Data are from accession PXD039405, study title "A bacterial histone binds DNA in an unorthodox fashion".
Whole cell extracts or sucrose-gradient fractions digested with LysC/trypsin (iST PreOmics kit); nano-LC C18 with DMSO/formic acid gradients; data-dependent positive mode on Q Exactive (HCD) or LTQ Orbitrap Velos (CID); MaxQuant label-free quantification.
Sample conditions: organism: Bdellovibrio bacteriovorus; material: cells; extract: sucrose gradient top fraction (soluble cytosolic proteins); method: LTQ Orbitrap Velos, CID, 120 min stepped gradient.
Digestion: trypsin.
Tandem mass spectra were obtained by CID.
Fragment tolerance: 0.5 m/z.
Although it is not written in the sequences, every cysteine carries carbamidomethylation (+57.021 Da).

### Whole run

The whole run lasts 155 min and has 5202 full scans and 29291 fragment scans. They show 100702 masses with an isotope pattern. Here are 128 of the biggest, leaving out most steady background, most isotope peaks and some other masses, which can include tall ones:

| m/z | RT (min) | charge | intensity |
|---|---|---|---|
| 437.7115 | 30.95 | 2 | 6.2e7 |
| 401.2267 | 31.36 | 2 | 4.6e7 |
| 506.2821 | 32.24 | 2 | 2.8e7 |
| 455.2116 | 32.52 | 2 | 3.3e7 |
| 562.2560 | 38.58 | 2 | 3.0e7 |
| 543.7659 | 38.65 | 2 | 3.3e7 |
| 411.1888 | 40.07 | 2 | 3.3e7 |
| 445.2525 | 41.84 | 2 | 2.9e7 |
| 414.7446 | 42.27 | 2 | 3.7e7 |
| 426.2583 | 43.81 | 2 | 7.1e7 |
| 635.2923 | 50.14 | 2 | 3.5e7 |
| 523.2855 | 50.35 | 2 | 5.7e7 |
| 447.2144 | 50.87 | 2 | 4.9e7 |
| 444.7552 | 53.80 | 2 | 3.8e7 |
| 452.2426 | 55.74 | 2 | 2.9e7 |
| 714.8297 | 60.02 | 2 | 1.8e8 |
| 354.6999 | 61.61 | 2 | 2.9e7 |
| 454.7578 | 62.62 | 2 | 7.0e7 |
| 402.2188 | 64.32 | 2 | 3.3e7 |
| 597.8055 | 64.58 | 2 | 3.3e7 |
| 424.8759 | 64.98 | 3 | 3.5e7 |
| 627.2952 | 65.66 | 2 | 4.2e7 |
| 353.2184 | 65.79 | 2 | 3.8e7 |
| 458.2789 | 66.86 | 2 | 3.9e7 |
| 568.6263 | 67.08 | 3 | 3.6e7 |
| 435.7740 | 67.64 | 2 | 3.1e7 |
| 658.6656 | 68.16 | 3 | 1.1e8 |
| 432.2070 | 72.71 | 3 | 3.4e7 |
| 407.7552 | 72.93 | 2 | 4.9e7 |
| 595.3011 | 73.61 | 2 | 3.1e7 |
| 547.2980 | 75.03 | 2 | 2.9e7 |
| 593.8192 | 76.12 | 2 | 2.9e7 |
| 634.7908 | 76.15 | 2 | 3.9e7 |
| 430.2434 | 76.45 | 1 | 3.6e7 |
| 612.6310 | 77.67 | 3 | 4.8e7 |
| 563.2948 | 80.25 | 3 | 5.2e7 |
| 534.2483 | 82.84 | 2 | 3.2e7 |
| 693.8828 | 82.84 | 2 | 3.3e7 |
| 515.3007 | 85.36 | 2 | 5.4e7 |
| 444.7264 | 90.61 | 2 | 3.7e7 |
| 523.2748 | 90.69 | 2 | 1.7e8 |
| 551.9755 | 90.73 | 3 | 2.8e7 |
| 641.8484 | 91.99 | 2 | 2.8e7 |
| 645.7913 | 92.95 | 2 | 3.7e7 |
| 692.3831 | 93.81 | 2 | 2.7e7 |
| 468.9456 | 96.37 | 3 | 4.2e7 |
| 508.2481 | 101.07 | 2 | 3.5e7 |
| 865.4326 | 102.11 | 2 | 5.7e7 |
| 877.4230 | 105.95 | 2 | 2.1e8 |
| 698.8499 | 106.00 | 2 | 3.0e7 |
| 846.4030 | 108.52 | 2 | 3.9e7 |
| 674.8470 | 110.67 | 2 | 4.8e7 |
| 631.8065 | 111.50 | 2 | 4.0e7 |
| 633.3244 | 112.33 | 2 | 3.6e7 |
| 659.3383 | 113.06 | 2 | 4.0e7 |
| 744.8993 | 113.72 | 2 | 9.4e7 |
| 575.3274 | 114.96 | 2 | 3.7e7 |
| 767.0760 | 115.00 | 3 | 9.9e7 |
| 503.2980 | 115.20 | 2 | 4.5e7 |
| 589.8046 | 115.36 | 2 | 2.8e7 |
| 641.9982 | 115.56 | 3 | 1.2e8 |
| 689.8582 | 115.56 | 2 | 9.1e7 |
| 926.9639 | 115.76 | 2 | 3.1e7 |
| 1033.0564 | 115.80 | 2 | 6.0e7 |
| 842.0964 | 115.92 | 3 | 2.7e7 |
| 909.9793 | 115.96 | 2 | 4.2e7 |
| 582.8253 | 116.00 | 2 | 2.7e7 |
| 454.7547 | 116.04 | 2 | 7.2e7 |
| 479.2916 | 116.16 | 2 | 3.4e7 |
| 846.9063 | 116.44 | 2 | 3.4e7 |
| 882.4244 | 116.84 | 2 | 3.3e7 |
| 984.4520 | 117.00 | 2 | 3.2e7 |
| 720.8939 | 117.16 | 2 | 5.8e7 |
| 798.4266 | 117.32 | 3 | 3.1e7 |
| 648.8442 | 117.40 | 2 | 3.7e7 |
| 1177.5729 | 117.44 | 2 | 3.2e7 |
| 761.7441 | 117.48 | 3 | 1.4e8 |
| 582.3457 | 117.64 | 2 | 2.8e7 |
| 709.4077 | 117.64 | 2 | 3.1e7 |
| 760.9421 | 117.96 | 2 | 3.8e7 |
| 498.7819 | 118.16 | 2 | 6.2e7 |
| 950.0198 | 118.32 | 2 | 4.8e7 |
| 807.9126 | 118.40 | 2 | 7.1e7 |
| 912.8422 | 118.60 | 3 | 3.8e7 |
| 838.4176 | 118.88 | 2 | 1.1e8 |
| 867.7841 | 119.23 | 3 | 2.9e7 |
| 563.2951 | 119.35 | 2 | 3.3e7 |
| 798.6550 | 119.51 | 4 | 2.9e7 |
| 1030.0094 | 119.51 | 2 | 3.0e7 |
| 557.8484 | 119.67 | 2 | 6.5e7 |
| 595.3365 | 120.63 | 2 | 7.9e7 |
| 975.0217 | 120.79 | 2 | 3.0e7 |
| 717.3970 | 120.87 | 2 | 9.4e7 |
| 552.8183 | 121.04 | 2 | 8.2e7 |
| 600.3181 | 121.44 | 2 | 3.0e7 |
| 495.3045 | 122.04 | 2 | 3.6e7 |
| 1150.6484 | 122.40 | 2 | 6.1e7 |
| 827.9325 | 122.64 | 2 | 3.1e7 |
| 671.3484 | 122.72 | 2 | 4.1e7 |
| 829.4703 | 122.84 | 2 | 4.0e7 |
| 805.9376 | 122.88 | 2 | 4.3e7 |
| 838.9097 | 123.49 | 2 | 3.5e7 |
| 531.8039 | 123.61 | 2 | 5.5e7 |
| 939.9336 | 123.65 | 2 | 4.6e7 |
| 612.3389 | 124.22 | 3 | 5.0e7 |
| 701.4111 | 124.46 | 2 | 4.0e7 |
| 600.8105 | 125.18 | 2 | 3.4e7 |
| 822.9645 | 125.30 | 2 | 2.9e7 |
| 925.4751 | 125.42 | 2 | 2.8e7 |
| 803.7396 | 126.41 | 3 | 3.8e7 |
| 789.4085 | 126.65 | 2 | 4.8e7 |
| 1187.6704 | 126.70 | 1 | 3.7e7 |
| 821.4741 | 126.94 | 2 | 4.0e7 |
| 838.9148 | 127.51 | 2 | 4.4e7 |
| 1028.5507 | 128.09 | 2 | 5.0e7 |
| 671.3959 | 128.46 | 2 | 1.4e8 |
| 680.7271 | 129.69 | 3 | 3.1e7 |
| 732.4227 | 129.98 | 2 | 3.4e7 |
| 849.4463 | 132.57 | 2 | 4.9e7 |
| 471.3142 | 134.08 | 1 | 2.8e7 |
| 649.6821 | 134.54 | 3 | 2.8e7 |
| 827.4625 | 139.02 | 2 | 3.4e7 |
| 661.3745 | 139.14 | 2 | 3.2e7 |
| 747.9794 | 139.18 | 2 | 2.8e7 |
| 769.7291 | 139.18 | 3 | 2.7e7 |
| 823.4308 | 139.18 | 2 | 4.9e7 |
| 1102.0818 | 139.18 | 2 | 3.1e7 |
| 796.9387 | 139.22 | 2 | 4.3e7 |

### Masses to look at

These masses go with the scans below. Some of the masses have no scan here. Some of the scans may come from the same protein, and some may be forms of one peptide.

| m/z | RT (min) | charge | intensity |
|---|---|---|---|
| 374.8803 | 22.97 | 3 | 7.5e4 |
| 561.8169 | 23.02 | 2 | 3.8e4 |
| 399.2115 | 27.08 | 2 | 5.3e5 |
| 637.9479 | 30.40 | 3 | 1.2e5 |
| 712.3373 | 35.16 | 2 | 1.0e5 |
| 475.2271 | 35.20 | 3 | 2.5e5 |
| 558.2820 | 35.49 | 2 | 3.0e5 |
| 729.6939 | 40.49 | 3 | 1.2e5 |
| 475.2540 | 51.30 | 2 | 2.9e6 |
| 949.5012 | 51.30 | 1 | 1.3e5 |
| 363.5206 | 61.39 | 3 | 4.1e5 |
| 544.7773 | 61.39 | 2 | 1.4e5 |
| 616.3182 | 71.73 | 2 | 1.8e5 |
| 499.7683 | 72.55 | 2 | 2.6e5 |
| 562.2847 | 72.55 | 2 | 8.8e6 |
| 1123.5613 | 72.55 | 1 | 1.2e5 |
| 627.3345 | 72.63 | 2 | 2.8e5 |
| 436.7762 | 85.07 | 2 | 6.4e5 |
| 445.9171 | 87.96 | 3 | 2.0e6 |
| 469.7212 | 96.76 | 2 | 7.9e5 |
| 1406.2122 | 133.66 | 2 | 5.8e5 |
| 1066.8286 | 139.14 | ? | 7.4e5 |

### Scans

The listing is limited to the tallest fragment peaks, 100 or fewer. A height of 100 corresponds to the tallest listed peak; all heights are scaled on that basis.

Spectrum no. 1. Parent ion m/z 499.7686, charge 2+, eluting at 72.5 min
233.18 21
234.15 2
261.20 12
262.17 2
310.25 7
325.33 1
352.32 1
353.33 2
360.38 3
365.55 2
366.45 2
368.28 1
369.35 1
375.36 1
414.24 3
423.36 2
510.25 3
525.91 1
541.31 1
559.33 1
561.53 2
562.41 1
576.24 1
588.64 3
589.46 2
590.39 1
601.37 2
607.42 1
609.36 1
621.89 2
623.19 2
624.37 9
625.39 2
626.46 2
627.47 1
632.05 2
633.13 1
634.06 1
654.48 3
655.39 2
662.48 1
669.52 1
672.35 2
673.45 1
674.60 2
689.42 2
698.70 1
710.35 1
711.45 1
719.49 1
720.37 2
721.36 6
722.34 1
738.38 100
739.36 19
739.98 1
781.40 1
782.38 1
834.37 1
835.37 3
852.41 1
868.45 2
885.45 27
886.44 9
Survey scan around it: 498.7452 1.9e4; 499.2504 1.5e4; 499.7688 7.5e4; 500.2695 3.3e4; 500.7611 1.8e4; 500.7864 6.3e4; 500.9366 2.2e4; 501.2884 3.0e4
Potential peptides:
1. IFNNSLYK	very high, 99%
From: arsenite-transporting ATPase (Bd3762, Q6MH03)
Ion assignments: y6 738.38 | y7 885.45 | a2 233.18 | y6 isotope 739.36 | b2 261.20 | y5 624.37 | y7 isotope 886.44 | y2 310.25 | y6-NH3 721.36 | y4 510.25 | b7-NH3 835.37 | y3 423.36 | y5 isotope 625.39 | y7-NH3 868.45 | b6-NH3 672.35 | y6-NH3 isotope 722.34 | b6-NH3 isotope 673.45

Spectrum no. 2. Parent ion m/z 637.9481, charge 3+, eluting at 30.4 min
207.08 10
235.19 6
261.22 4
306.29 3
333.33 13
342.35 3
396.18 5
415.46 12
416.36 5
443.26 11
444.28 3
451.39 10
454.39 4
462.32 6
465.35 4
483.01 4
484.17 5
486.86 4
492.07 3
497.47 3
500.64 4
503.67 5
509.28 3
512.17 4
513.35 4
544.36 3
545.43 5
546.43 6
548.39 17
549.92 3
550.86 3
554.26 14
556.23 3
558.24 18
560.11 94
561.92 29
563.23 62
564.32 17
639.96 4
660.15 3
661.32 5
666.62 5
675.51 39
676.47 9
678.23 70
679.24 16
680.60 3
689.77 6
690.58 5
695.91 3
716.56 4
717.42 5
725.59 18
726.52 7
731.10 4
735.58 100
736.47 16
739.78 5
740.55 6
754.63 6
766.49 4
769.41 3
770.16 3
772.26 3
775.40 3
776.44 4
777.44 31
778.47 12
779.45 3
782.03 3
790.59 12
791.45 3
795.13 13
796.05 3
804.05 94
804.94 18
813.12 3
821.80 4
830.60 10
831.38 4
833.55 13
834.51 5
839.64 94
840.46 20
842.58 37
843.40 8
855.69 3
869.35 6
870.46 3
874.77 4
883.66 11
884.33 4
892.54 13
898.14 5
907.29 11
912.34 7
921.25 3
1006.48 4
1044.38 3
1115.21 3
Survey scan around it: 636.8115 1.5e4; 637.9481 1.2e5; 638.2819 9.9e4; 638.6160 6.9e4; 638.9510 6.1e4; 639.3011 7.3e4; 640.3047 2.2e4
Potential peptides: none found

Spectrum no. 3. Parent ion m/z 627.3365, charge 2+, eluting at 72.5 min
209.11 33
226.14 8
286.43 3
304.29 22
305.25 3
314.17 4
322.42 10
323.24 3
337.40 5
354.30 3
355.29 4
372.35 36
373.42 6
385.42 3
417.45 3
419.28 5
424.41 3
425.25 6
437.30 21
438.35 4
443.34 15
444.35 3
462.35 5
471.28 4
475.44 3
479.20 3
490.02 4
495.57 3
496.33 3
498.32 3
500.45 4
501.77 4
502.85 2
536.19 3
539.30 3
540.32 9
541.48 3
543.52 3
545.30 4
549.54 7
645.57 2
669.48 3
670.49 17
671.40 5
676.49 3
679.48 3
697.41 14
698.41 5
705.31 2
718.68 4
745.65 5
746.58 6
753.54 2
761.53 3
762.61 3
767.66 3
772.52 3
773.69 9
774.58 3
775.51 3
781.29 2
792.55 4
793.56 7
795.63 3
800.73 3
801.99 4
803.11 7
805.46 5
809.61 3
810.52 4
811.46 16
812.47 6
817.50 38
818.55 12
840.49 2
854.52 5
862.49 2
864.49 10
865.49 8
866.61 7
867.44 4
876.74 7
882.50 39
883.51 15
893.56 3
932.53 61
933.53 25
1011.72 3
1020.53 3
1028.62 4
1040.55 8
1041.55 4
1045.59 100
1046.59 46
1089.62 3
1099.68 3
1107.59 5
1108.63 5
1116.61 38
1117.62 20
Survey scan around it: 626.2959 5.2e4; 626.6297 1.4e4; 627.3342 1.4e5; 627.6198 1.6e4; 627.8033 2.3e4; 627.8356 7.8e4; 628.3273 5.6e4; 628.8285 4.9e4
Potential peptides:
1. HAIDFLNAPQK	very high, 99%
From: arsenite-transporting ATPase (Bd3762, Q6MH03)
Ion assignments: y9 1045.59 | y8 932.53 | y9 isotope 1046.59 | b8 882.50 | y10 1116.61 | y7 817.50 | y3 372.35 | b2 209.11 | y8 isotope 933.53 | b3-H2O 304.29 | b4 437.30 | y10 isotope 1117.62 | y6 670.49 | b7 811.46 | y4 443.34 | b8 isotope 883.51 | b6 697.41 | y7 isotope 818.55 | b8-H2O 864.49 | b3 322.42 | y5-NH3 540.32 | y4-H2O 425.25 | y3 isotope 373.42 | b7 isotope 812.47 | y6 isotope 671.40 | b4-H2O 419.28 | b6 isotope 698.41 | b10 1107.59 | b4 isotope 438.35 | y3-NH3 355.29 | y9-NH3 1028.62 | y5-NH3 isotope 541.48 | y4 isotope 444.35 | y3-H2O 354.30 | b6-H2O 679.48 | b10-H2O 1089.62

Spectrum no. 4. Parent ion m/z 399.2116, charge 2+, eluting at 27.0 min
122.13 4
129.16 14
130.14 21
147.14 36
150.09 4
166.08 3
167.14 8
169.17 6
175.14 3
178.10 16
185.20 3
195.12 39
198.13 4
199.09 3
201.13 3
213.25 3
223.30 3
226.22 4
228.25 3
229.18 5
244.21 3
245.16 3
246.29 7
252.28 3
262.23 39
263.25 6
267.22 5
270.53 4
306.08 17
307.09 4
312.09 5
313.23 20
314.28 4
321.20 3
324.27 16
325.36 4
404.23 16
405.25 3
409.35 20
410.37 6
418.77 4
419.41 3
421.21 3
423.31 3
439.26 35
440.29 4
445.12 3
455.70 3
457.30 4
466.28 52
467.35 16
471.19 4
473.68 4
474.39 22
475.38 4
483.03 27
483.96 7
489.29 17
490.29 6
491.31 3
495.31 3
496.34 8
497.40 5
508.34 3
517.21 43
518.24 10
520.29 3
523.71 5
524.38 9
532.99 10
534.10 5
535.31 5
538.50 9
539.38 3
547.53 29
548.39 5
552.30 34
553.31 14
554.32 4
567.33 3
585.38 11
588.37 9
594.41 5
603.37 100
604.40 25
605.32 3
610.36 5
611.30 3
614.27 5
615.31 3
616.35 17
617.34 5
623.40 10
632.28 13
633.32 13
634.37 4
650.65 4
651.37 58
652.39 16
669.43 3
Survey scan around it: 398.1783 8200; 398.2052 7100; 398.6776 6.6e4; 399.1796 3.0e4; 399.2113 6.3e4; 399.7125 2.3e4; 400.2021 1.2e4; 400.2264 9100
Potential peptides:
1. GHEDLVK	high, 95%
From: arsenite-transporting ATPase (Bd3762, Q6MH03)
Ion assignments: y5 603.37 | b6 651.37 | b2 195.12 | y1 147.14 | b4 439.26 | b5 552.30 | y5 isotope 604.40 | y4 474.39 | y1-NH3 130.14 | b3-H2O 306.08 | b3 324.27 | b6 isotope 652.39 | b5 isotope 553.31 | y1-H2O 129.16 | y5-H2O 585.38 | a6 623.40 | a2 167.14 | y2 246.29 | y4 isotope 475.38 | b4 isotope 440.29 | y4-NH3 457.30 | y2-H2O 228.25 | b4-H2O 421.21

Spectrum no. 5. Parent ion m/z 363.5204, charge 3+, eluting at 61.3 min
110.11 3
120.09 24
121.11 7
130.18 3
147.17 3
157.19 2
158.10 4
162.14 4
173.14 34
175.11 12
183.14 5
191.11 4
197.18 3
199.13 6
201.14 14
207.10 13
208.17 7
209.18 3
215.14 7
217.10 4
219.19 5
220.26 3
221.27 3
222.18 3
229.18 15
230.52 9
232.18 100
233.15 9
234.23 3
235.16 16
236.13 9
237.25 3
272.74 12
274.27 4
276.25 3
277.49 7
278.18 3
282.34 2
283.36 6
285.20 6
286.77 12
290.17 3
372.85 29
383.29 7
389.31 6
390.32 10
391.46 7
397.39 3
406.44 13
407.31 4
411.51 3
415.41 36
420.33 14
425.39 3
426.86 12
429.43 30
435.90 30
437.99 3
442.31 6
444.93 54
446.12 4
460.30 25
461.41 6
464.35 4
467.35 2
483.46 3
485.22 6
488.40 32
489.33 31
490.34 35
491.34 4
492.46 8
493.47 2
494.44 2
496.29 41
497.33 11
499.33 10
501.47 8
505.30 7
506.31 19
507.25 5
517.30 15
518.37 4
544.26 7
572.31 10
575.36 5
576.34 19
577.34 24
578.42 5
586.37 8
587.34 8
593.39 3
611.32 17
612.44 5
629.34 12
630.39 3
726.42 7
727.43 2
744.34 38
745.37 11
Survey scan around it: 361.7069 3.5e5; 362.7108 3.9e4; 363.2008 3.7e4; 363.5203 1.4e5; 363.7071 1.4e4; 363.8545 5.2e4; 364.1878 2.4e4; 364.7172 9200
Potential peptides:
1. SIHFSGDLGR	very high, 99%
From: Predicted exonuclease of the beta-lactamase family (Bd2036, Q6MLH4)
Ion assignments: y2 232.18 | y8++ 444.93 | b7 744.34 | a2 173.14 | b8++ 429.43 | y8-H2O++ 435.90 | b7++ 372.85 | y4 460.30 | imm F 120.09 | b6-H2O 611.32 | y5 517.30 | b8-H2O++ 420.33 | b2 201.14 | b6 629.34 | b5++ 286.77 | y1 175.11 | b7 isotope 745.37 | y5-H2O 499.33 | b5 572.31 | y9-H2O++ 492.46 | b4 485.22 | y4-H2O 442.31 | y4 isotope 461.41 | b6-H2O isotope 612.44 | b2-H2O 183.14 | y5 isotope 518.37 | imm H 110.11 | b6 isotope 630.39

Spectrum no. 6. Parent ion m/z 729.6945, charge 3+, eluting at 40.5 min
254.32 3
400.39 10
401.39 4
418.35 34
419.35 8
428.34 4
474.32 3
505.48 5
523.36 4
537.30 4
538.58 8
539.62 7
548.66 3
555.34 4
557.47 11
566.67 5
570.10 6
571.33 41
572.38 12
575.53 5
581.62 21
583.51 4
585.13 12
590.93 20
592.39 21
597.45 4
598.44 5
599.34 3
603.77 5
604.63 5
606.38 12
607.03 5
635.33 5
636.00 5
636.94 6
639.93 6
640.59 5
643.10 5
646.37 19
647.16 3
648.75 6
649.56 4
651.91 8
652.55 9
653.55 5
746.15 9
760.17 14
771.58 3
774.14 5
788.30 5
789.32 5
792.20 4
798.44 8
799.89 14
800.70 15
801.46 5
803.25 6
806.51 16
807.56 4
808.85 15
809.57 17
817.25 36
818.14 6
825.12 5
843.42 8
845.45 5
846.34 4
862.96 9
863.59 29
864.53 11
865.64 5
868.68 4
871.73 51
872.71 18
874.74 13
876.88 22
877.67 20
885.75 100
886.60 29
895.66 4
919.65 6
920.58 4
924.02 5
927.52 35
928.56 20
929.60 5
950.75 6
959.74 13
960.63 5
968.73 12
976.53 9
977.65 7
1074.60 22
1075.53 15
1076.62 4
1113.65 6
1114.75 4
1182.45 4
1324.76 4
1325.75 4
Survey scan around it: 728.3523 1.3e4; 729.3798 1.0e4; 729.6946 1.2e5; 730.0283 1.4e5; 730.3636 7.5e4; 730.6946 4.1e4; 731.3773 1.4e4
Potential peptides: not identified

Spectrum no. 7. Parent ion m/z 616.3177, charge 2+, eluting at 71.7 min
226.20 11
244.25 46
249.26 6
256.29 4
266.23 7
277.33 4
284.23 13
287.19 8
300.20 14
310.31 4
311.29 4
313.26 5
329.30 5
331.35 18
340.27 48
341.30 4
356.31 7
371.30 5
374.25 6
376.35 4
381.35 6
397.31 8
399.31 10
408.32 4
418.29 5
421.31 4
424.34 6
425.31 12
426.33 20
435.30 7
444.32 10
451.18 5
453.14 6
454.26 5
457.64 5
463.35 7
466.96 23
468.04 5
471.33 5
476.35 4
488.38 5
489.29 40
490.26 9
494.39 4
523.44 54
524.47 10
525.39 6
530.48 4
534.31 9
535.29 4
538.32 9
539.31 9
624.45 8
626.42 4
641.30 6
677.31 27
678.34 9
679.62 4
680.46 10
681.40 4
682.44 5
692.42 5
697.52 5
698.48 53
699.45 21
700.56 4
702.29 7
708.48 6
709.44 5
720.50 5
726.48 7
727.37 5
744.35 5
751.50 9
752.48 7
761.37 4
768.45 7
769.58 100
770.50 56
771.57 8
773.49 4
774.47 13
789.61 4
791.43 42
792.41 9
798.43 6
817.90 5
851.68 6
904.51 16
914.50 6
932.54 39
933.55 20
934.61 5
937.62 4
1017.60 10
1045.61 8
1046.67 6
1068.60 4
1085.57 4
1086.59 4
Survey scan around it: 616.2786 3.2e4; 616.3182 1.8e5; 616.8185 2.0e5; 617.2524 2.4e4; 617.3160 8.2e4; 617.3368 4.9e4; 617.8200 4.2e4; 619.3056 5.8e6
Potential peptides:
1. GEIYASVIDHK	low, 50%
2. GELYASVIDHK	low, 50%
Mass alone cannot separate the I and L versions.
From: arsenite-transporting ATPase (Bd3762, Q6MH03)
Ion assignments for the leading candidate: y7 769.58 | y7 isotope 770.50 | y9++ 523.44 | y6 698.48 | y8 932.54 | y8++ 466.96 | y6 isotope 699.45 | y8 isotope 933.55 | b3 300.20 | y2 284.23 | y3 399.31 | y6-H2O 680.46 | y7-H2O 751.50 | b5 534.31 | y9 1045.61 | a4 435.30 | b4 463.35 | y2-H2O 266.23 | y8-H2O 914.50 | y9 isotope 1046.67 | b7 720.50 | b5 isotope 535.29 | b10 1085.57 | y4-H2O 494.39

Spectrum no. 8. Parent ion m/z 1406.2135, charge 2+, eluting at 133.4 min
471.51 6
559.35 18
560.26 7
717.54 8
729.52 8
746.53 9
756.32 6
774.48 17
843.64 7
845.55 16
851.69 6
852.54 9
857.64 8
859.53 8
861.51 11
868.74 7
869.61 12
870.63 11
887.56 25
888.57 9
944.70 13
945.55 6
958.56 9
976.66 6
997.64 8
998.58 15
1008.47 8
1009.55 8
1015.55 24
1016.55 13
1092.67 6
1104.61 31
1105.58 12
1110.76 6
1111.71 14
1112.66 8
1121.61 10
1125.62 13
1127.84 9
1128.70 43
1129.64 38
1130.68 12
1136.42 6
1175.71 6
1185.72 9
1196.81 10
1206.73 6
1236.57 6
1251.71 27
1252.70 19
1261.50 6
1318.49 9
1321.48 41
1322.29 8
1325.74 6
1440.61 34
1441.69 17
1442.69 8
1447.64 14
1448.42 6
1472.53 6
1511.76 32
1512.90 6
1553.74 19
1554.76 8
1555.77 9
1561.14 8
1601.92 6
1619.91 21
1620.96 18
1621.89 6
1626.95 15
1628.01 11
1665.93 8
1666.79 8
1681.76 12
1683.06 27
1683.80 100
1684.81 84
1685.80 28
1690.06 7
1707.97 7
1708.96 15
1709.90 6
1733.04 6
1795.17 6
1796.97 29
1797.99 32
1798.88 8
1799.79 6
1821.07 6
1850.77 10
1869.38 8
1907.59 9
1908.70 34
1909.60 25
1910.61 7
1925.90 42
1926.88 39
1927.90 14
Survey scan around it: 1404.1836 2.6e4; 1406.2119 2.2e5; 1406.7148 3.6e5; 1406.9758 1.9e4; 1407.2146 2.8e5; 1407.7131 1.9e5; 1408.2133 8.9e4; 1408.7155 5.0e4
Potential peptides:
1. AVGPYSQAIQLGDFLFCSGQISIDPK	high, 90%
From: a variant or close relative of Putative translation initiation inhibitor (tdcF, Q6MM76)
Ion assignments: y15 1683.80 | y15 isotope 1684.81 | b11 1128.70 | y24++ 1321.48 | b11 isotope 1129.64 | y13 1511.76 | y16 isotope 1797.99 | y10 1104.61 | y16 1796.97 | y11 1251.71 | b9 887.56 | b10 1015.55 | y11 isotope 1252.70 | y5 559.35 | b8 774.48 | b10-NH3 998.58 | y14 1626.95 | b11-NH3 1111.71 | y9 944.70 | b10 isotope 1016.55 | y10 isotope 1105.58 | b9-H2O 869.61 | y14 isotope 1628.01 | b12 1185.72 | b9 isotope 888.57 | a8 746.53 | a9 859.53 | y8 857.64 | b11-NH3 isotope 1112.66 | b10-H2O 997.64 | b16-H2O 1690.06 | y5 isotope 560.26 | b16 1707.97 | y9 isotope 945.55 | y13 isotope 1512.90 | b11-H2O 1110.76

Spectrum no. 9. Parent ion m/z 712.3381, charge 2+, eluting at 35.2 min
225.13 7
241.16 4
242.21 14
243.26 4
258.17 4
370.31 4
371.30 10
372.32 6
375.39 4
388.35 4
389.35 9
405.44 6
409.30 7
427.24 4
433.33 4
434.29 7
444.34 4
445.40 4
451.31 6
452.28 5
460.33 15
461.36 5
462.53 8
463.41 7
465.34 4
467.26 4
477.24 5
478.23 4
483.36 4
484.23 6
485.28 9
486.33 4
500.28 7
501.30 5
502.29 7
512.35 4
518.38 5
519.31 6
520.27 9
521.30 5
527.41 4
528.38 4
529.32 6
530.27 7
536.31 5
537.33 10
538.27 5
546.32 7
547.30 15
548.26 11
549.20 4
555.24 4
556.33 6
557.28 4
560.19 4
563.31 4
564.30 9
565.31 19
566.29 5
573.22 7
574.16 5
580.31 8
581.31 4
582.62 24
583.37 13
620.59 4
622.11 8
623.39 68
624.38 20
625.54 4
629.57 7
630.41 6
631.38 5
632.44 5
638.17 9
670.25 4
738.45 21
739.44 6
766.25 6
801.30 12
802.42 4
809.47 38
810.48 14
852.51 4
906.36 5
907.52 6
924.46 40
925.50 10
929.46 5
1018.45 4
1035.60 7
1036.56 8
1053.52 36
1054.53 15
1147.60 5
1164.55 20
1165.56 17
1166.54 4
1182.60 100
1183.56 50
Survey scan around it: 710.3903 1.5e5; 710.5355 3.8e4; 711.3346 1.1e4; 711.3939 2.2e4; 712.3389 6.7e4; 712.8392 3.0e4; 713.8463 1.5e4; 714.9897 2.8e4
Potential peptides:
1. IQEEDADYANKK	very high, 99%
From: Predicted exonuclease of the beta-lactamase family (Bd2036, Q6MLH4)
Ion assignments: y10 1182.60 | y5 623.39 | y10 isotope 1183.56 | y8 924.46 | y7 809.47 | y9 1053.52 | y6 738.45 | y10-H2O 1164.55 | y5 isotope 624.38 | y4 460.33 | y9 isotope 1054.53 | y7 isotope 810.48 | b2 242.21 | b7 801.30 | b3 or y3-H2O 371.30 | y8 isotope 925.50 | y3 389.35 | y9-NH3 1036.56 | b2-NH3 225.13 | b4 500.28 | y6 isotope 739.44 | y4 isotope 461.36 | b7 isotope 802.42 | b9-NH3 1018.45

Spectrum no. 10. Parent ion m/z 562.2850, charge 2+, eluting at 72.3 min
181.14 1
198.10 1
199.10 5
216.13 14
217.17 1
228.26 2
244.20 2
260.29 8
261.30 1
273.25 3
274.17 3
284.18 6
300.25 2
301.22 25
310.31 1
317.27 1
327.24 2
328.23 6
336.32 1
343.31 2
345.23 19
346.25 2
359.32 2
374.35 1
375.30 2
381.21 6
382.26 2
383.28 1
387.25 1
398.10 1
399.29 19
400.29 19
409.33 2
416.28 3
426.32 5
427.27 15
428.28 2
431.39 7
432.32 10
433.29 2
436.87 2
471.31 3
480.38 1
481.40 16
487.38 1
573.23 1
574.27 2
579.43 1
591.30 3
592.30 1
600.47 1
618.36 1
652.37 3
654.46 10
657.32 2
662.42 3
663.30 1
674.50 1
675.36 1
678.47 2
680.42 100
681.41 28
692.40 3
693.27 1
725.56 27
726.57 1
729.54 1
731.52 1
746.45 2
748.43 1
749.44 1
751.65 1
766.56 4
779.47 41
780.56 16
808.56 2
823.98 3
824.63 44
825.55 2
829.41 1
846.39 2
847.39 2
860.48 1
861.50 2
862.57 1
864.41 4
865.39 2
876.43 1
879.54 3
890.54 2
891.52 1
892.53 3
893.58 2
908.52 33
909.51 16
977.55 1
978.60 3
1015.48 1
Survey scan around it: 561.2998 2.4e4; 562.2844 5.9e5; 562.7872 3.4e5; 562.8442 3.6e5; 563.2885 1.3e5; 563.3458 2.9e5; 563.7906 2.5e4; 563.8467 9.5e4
Potential peptides:
1. TNEVFTGDIK	very high, 99%
From: Putative translation initiation inhibitor (tdcF, Q6MM76)
Ion assignments: y6 680.42 | y7 779.47 | y8 908.52 | y6 isotope 681.41 | b3 345.23 | y8 isotope 909.51 | y7 isotope 780.56 | b4-NH3 427.27 | b2 216.13 | y4 432.32 | y2 260.29 | b3-NH3 328.23 | b2-NH3 199.10 | b4-H2O 426.32 | b8 864.41 | y6-H2O 662.42 | a4 416.28 | b5 591.30 | b6 692.40 | b8-H2O 846.39 | b3-H2O 327.24 | y3 375.30 | b4-NH3 isotope 428.28 | y8-H2O 890.54 | y4 isotope 433.29 | b8 isotope 865.39 | y6-H2O isotope 663.30 | b5 isotope 592.30 | b6 isotope 693.27

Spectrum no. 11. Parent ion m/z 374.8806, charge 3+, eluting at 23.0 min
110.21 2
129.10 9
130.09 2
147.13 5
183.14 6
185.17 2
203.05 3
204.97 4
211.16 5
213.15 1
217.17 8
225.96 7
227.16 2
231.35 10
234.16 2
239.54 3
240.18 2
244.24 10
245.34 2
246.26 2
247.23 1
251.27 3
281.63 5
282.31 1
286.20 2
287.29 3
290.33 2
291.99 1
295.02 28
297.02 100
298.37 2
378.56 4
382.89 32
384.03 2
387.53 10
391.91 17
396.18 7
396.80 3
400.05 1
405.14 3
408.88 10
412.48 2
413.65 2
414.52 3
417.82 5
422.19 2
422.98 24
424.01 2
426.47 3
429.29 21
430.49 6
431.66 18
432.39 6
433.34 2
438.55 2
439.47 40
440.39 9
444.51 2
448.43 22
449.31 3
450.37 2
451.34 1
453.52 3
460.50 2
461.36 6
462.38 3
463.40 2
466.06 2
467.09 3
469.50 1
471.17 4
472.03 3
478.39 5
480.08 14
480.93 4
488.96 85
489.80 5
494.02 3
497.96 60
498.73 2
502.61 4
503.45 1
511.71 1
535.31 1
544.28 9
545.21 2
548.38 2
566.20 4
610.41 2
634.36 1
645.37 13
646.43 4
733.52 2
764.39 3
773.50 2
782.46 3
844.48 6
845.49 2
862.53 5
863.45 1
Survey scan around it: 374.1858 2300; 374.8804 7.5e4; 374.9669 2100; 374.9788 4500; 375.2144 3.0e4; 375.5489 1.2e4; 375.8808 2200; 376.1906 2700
Potential peptides:
1. KVIHTDNAPK	very high, 99%
From: Putative translation initiation inhibitor (tdcF, Q6MM76)
Ion assignments: b9++ 488.96 | y9++ 497.96 | y8-H2O++ 439.47 | y7-H2O++ 382.89 | y8++ 448.43 | y4 429.29 | b8-H2O++ or b8-NH3++ 431.66 | y7++ 391.91 | b9-H2O++ 480.08 | y6 645.37 | y2 244.24 | y5 544.28 | y1-H2O 129.10 | b4 478.39 | y1 147.13 | y6 isotope 646.43 | y7 782.46 | y5 isotope 545.21 | imm H 110.21

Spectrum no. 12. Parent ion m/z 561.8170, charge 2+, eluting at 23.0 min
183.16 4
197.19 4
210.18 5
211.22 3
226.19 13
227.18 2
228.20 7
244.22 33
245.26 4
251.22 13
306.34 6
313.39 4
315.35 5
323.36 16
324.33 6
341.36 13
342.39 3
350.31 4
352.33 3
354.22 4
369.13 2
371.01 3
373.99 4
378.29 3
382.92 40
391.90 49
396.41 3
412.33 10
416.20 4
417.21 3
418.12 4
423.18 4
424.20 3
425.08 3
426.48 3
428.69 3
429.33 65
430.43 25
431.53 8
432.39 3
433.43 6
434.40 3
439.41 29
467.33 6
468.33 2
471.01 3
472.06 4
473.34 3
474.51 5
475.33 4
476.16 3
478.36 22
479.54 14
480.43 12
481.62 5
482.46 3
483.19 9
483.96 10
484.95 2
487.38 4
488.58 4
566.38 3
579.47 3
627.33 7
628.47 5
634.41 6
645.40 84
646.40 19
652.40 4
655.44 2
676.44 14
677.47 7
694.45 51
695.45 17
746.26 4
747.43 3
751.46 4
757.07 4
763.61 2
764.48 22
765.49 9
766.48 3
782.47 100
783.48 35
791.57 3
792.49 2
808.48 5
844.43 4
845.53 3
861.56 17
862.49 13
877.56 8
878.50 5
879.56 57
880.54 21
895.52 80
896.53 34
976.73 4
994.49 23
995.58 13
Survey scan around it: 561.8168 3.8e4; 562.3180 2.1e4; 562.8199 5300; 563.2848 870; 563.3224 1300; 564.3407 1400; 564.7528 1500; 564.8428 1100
Same neutral mass as scan 11, in a different charge state and at about the same time. The peaks in common include scan 11's b4, y2, y4, y6, y7 and y7++.
Potential peptides:
1. KVIHTDNAPK	very high, 99%
From: Putative translation initiation inhibitor (tdcF, Q6MM76)
Ion assignments: y7 782.47 | y6 645.40 | y8 895.52 | y4 429.33 | b8 879.56 | b6 694.45 | y7++ 391.90 | y7 isotope 783.48 | y8 isotope 896.53 | y2 244.22 | y8-H2O++ 439.41 | y4 isotope 430.43 | y9 994.49 | y7-H2O 764.48 | b4 478.36 | b8 isotope 880.54 | y6 isotope 646.40 | b6 isotope 695.45 | b8-H2O 861.56 | b3-H2O 323.36 | b6-H2O 676.44 | y2-H2O 226.19 | b3 341.36 | y9 isotope 995.58 | y4-NH3 412.33 | y7-H2O isotope 765.49 | y8-H2O 877.56 | b2 228.20 | y6-H2O 627.33 | b2-H2O 210.18 | b7 808.48 | y3 315.35 | a3 313.39 | b5 579.47

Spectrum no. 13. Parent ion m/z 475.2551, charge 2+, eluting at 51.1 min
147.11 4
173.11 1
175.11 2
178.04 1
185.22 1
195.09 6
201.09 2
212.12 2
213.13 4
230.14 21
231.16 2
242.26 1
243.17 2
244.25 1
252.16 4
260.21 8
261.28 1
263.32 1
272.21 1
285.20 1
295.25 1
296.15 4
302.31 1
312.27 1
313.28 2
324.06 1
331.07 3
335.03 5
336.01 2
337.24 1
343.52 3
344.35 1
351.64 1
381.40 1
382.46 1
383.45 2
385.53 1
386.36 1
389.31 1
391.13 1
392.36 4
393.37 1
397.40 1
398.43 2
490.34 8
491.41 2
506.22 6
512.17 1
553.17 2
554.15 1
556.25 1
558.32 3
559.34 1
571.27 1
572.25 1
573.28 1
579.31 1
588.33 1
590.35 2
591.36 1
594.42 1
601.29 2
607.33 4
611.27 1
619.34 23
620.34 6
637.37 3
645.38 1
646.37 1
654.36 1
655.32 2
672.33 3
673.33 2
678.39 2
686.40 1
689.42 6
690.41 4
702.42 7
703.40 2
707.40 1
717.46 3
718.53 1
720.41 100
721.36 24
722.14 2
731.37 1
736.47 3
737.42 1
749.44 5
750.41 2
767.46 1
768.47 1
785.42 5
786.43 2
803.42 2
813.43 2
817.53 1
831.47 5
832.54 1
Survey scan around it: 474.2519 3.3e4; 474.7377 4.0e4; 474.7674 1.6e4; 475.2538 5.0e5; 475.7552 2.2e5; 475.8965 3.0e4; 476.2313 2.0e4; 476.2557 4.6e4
Potential peptides:
1. TQTEMVLK	very high, 99%
From: Putative translation initiation inhibitor (tdcF, Q6MM76)
Ion assignments: y6 720.41 | y6 isotope 721.36 | y5 619.34 | b2 230.14 | y2 260.21 | y4 490.34 | y6-H2O 702.42 | y5 isotope 620.34 | y7-NH3 831.47 | b7-H2O 785.42 | b2-NH3 213.13 | y1 147.11 | b3 331.07 | b6-H2O 672.33 | b7 803.42 | b2-H2O 212.12 | y4 isotope 491.41 | y7-NH3 isotope 832.54

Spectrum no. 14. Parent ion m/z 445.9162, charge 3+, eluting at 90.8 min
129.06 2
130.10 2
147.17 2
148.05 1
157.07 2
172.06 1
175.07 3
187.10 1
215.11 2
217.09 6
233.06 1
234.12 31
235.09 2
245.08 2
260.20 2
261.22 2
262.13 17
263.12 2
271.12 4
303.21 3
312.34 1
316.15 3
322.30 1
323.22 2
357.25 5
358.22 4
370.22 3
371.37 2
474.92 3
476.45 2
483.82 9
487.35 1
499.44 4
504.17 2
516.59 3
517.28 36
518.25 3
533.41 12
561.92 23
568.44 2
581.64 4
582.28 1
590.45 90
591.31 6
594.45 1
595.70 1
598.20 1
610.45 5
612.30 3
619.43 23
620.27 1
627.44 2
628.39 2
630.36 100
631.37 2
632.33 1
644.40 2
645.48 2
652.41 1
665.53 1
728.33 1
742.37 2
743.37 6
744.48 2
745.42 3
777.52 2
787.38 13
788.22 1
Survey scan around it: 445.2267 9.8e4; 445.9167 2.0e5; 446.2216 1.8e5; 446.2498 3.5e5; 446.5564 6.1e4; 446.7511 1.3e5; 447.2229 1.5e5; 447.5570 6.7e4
Potential peptides:
1. GVNVEIEVIAHR	moderate, 70%
2. GVNVEIEVLAHR	very low, 25%
Mass alone cannot separate the I and L versions.
From: Putative translation initiation inhibitor (tdcF, Q6MM76)
Ion assignments for the leading candidate: y10++ 590.45 | y9++ 533.41 | y8++ 483.82 | b3 271.12 | b6 612.30 | b4 370.22 | y1 175.07 | a2 129.06

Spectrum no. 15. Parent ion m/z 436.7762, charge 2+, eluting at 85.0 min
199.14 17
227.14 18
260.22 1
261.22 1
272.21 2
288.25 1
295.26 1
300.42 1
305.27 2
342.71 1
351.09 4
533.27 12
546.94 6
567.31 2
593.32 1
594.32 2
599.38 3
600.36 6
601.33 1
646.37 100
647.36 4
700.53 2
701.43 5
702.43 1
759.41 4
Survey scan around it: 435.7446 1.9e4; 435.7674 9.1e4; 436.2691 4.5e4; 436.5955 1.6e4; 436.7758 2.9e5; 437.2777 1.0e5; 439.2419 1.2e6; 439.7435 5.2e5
Potential peptides:
1. IILLDSAK	high, 95%
From: Predicted exonuclease of the beta-lactamase family (Bd2036, Q6MLH4)
Ion assignments: y6 646.37 | b2 227.14 | a2 199.14 | y5 533.27 | y6 isotope 647.36 | y7 759.41

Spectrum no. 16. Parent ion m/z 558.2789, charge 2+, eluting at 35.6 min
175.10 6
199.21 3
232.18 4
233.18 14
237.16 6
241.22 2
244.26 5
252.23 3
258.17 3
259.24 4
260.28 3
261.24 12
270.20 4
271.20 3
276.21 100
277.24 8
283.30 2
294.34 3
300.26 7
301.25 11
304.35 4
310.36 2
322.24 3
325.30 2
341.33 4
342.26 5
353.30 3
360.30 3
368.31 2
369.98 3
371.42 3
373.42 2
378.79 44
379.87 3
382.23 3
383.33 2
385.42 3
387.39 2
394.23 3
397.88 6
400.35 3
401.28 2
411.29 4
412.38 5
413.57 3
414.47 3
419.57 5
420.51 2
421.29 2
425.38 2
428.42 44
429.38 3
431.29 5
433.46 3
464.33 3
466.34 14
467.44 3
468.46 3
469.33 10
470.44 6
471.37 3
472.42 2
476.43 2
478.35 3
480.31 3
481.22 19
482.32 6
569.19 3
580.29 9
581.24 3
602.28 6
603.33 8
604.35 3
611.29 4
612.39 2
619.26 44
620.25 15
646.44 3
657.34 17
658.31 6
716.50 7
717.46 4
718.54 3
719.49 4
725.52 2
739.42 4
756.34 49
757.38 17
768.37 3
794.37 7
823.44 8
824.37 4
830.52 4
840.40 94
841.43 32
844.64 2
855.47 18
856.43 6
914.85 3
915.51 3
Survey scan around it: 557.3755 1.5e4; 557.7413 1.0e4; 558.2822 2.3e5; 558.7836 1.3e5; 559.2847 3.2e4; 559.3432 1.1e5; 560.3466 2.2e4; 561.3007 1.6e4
Potential peptides:
1. FLVHNNDTR	moderate, 70%
From: Predicted exonuclease of the beta-lactamase family (Bd2036, Q6MLH4), if the peptide is right
Ion assignments: y2 276.21 | b7 840.40 | y6 756.34 | y7++ 428.42 | y5 619.26 | y6++ 378.79 | b7 isotope 841.43 | y7 855.47 | y6 isotope 757.38 | y5 isotope 620.25 | a2 233.18 | b2 261.24 | y5-H2O++ 301.25 | a4 469.33 | b7-NH3 823.44 | y7 isotope 856.43 | y5-NH3 602.28 | y1 175.10 | b3-H2O 342.26 | b5 611.29 | b7-NH3 isotope 824.37 | y2-H2O 258.17 | b3 360.30 | b5 isotope 612.39

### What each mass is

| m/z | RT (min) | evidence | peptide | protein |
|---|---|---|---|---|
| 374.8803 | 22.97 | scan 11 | KVIHTDNAPK | tdcF |
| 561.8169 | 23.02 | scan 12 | KVIHTDNAPK | tdcF |
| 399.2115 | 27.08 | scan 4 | GHEDLVK | arsenite-transporting ATPase (Q6MH03) |
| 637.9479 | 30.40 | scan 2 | no label | - |
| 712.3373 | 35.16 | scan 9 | IQEEDADYANKK | Predicted exonuclease of the beta-lactamase family (Q6MLH4) |
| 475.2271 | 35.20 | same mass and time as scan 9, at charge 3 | IQEEDADYANKK | Predicted exonuclease of the beta-lactamase family (Q6MLH4) |
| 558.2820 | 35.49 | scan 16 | FLVHNNDTR (uncertain) | Predicted exonuclease of the beta-lactamase family (Q6MLH4), if the peptide is right |
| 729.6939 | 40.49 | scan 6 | no label | - |
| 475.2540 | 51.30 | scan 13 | TQTEMVLK | tdcF |
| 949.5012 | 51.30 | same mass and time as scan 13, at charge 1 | TQTEMVLK | tdcF |
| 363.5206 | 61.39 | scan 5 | SIHFSGDLGR | Predicted exonuclease of the beta-lactamase family (Q6MLH4) |
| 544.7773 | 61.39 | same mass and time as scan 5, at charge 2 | SIHFSGDLGR | Predicted exonuclease of the beta-lactamase family (Q6MLH4) |
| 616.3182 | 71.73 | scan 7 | GEIYASVIDHK (I or L uncertain) | arsenite-transporting ATPase (Q6MH03) |
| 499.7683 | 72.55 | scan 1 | IFNNSLYK | arsenite-transporting ATPase (Q6MH03) |
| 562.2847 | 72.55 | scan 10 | TNEVFTGDIK | tdcF |
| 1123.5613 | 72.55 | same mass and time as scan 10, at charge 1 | TNEVFTGDIK | tdcF |
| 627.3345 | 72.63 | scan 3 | HAIDFLNAPQK | arsenite-transporting ATPase (Q6MH03) |
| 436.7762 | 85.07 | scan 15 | IILLDSAK | Predicted exonuclease of the beta-lactamase family (Q6MLH4) |
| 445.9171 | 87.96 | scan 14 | GVNVEIEVIAHR (I or L uncertain) | tdcF |
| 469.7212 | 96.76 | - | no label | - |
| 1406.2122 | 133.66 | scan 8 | AVGPYSQAIQLGDFLFCSGQISIDPK | a variant or close relative of tdcF |
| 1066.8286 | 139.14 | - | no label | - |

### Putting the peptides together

- Scans 1, 3, 4 and 7: 4 peptides of arsenite-transporting ATPase (Bd3762, Q6MH03). These scans cover residues 71-81, 101-108, 147-157 and 292-298 of its 357 residues.
- Scans 5, 9 and 15: 3 peptides of Predicted exonuclease of the beta-lactamase family (Bd2036, Q6MLH4). These scans cover residues 94-113 and 175-184 of its 452 residues. Scan 16 may belong here too.
- Scans 8, 10, 11, 12, 13 and 14: 5 peptides of Putative translation initiation inhibitor (tdcF, Q6MM76) or of its close relatives.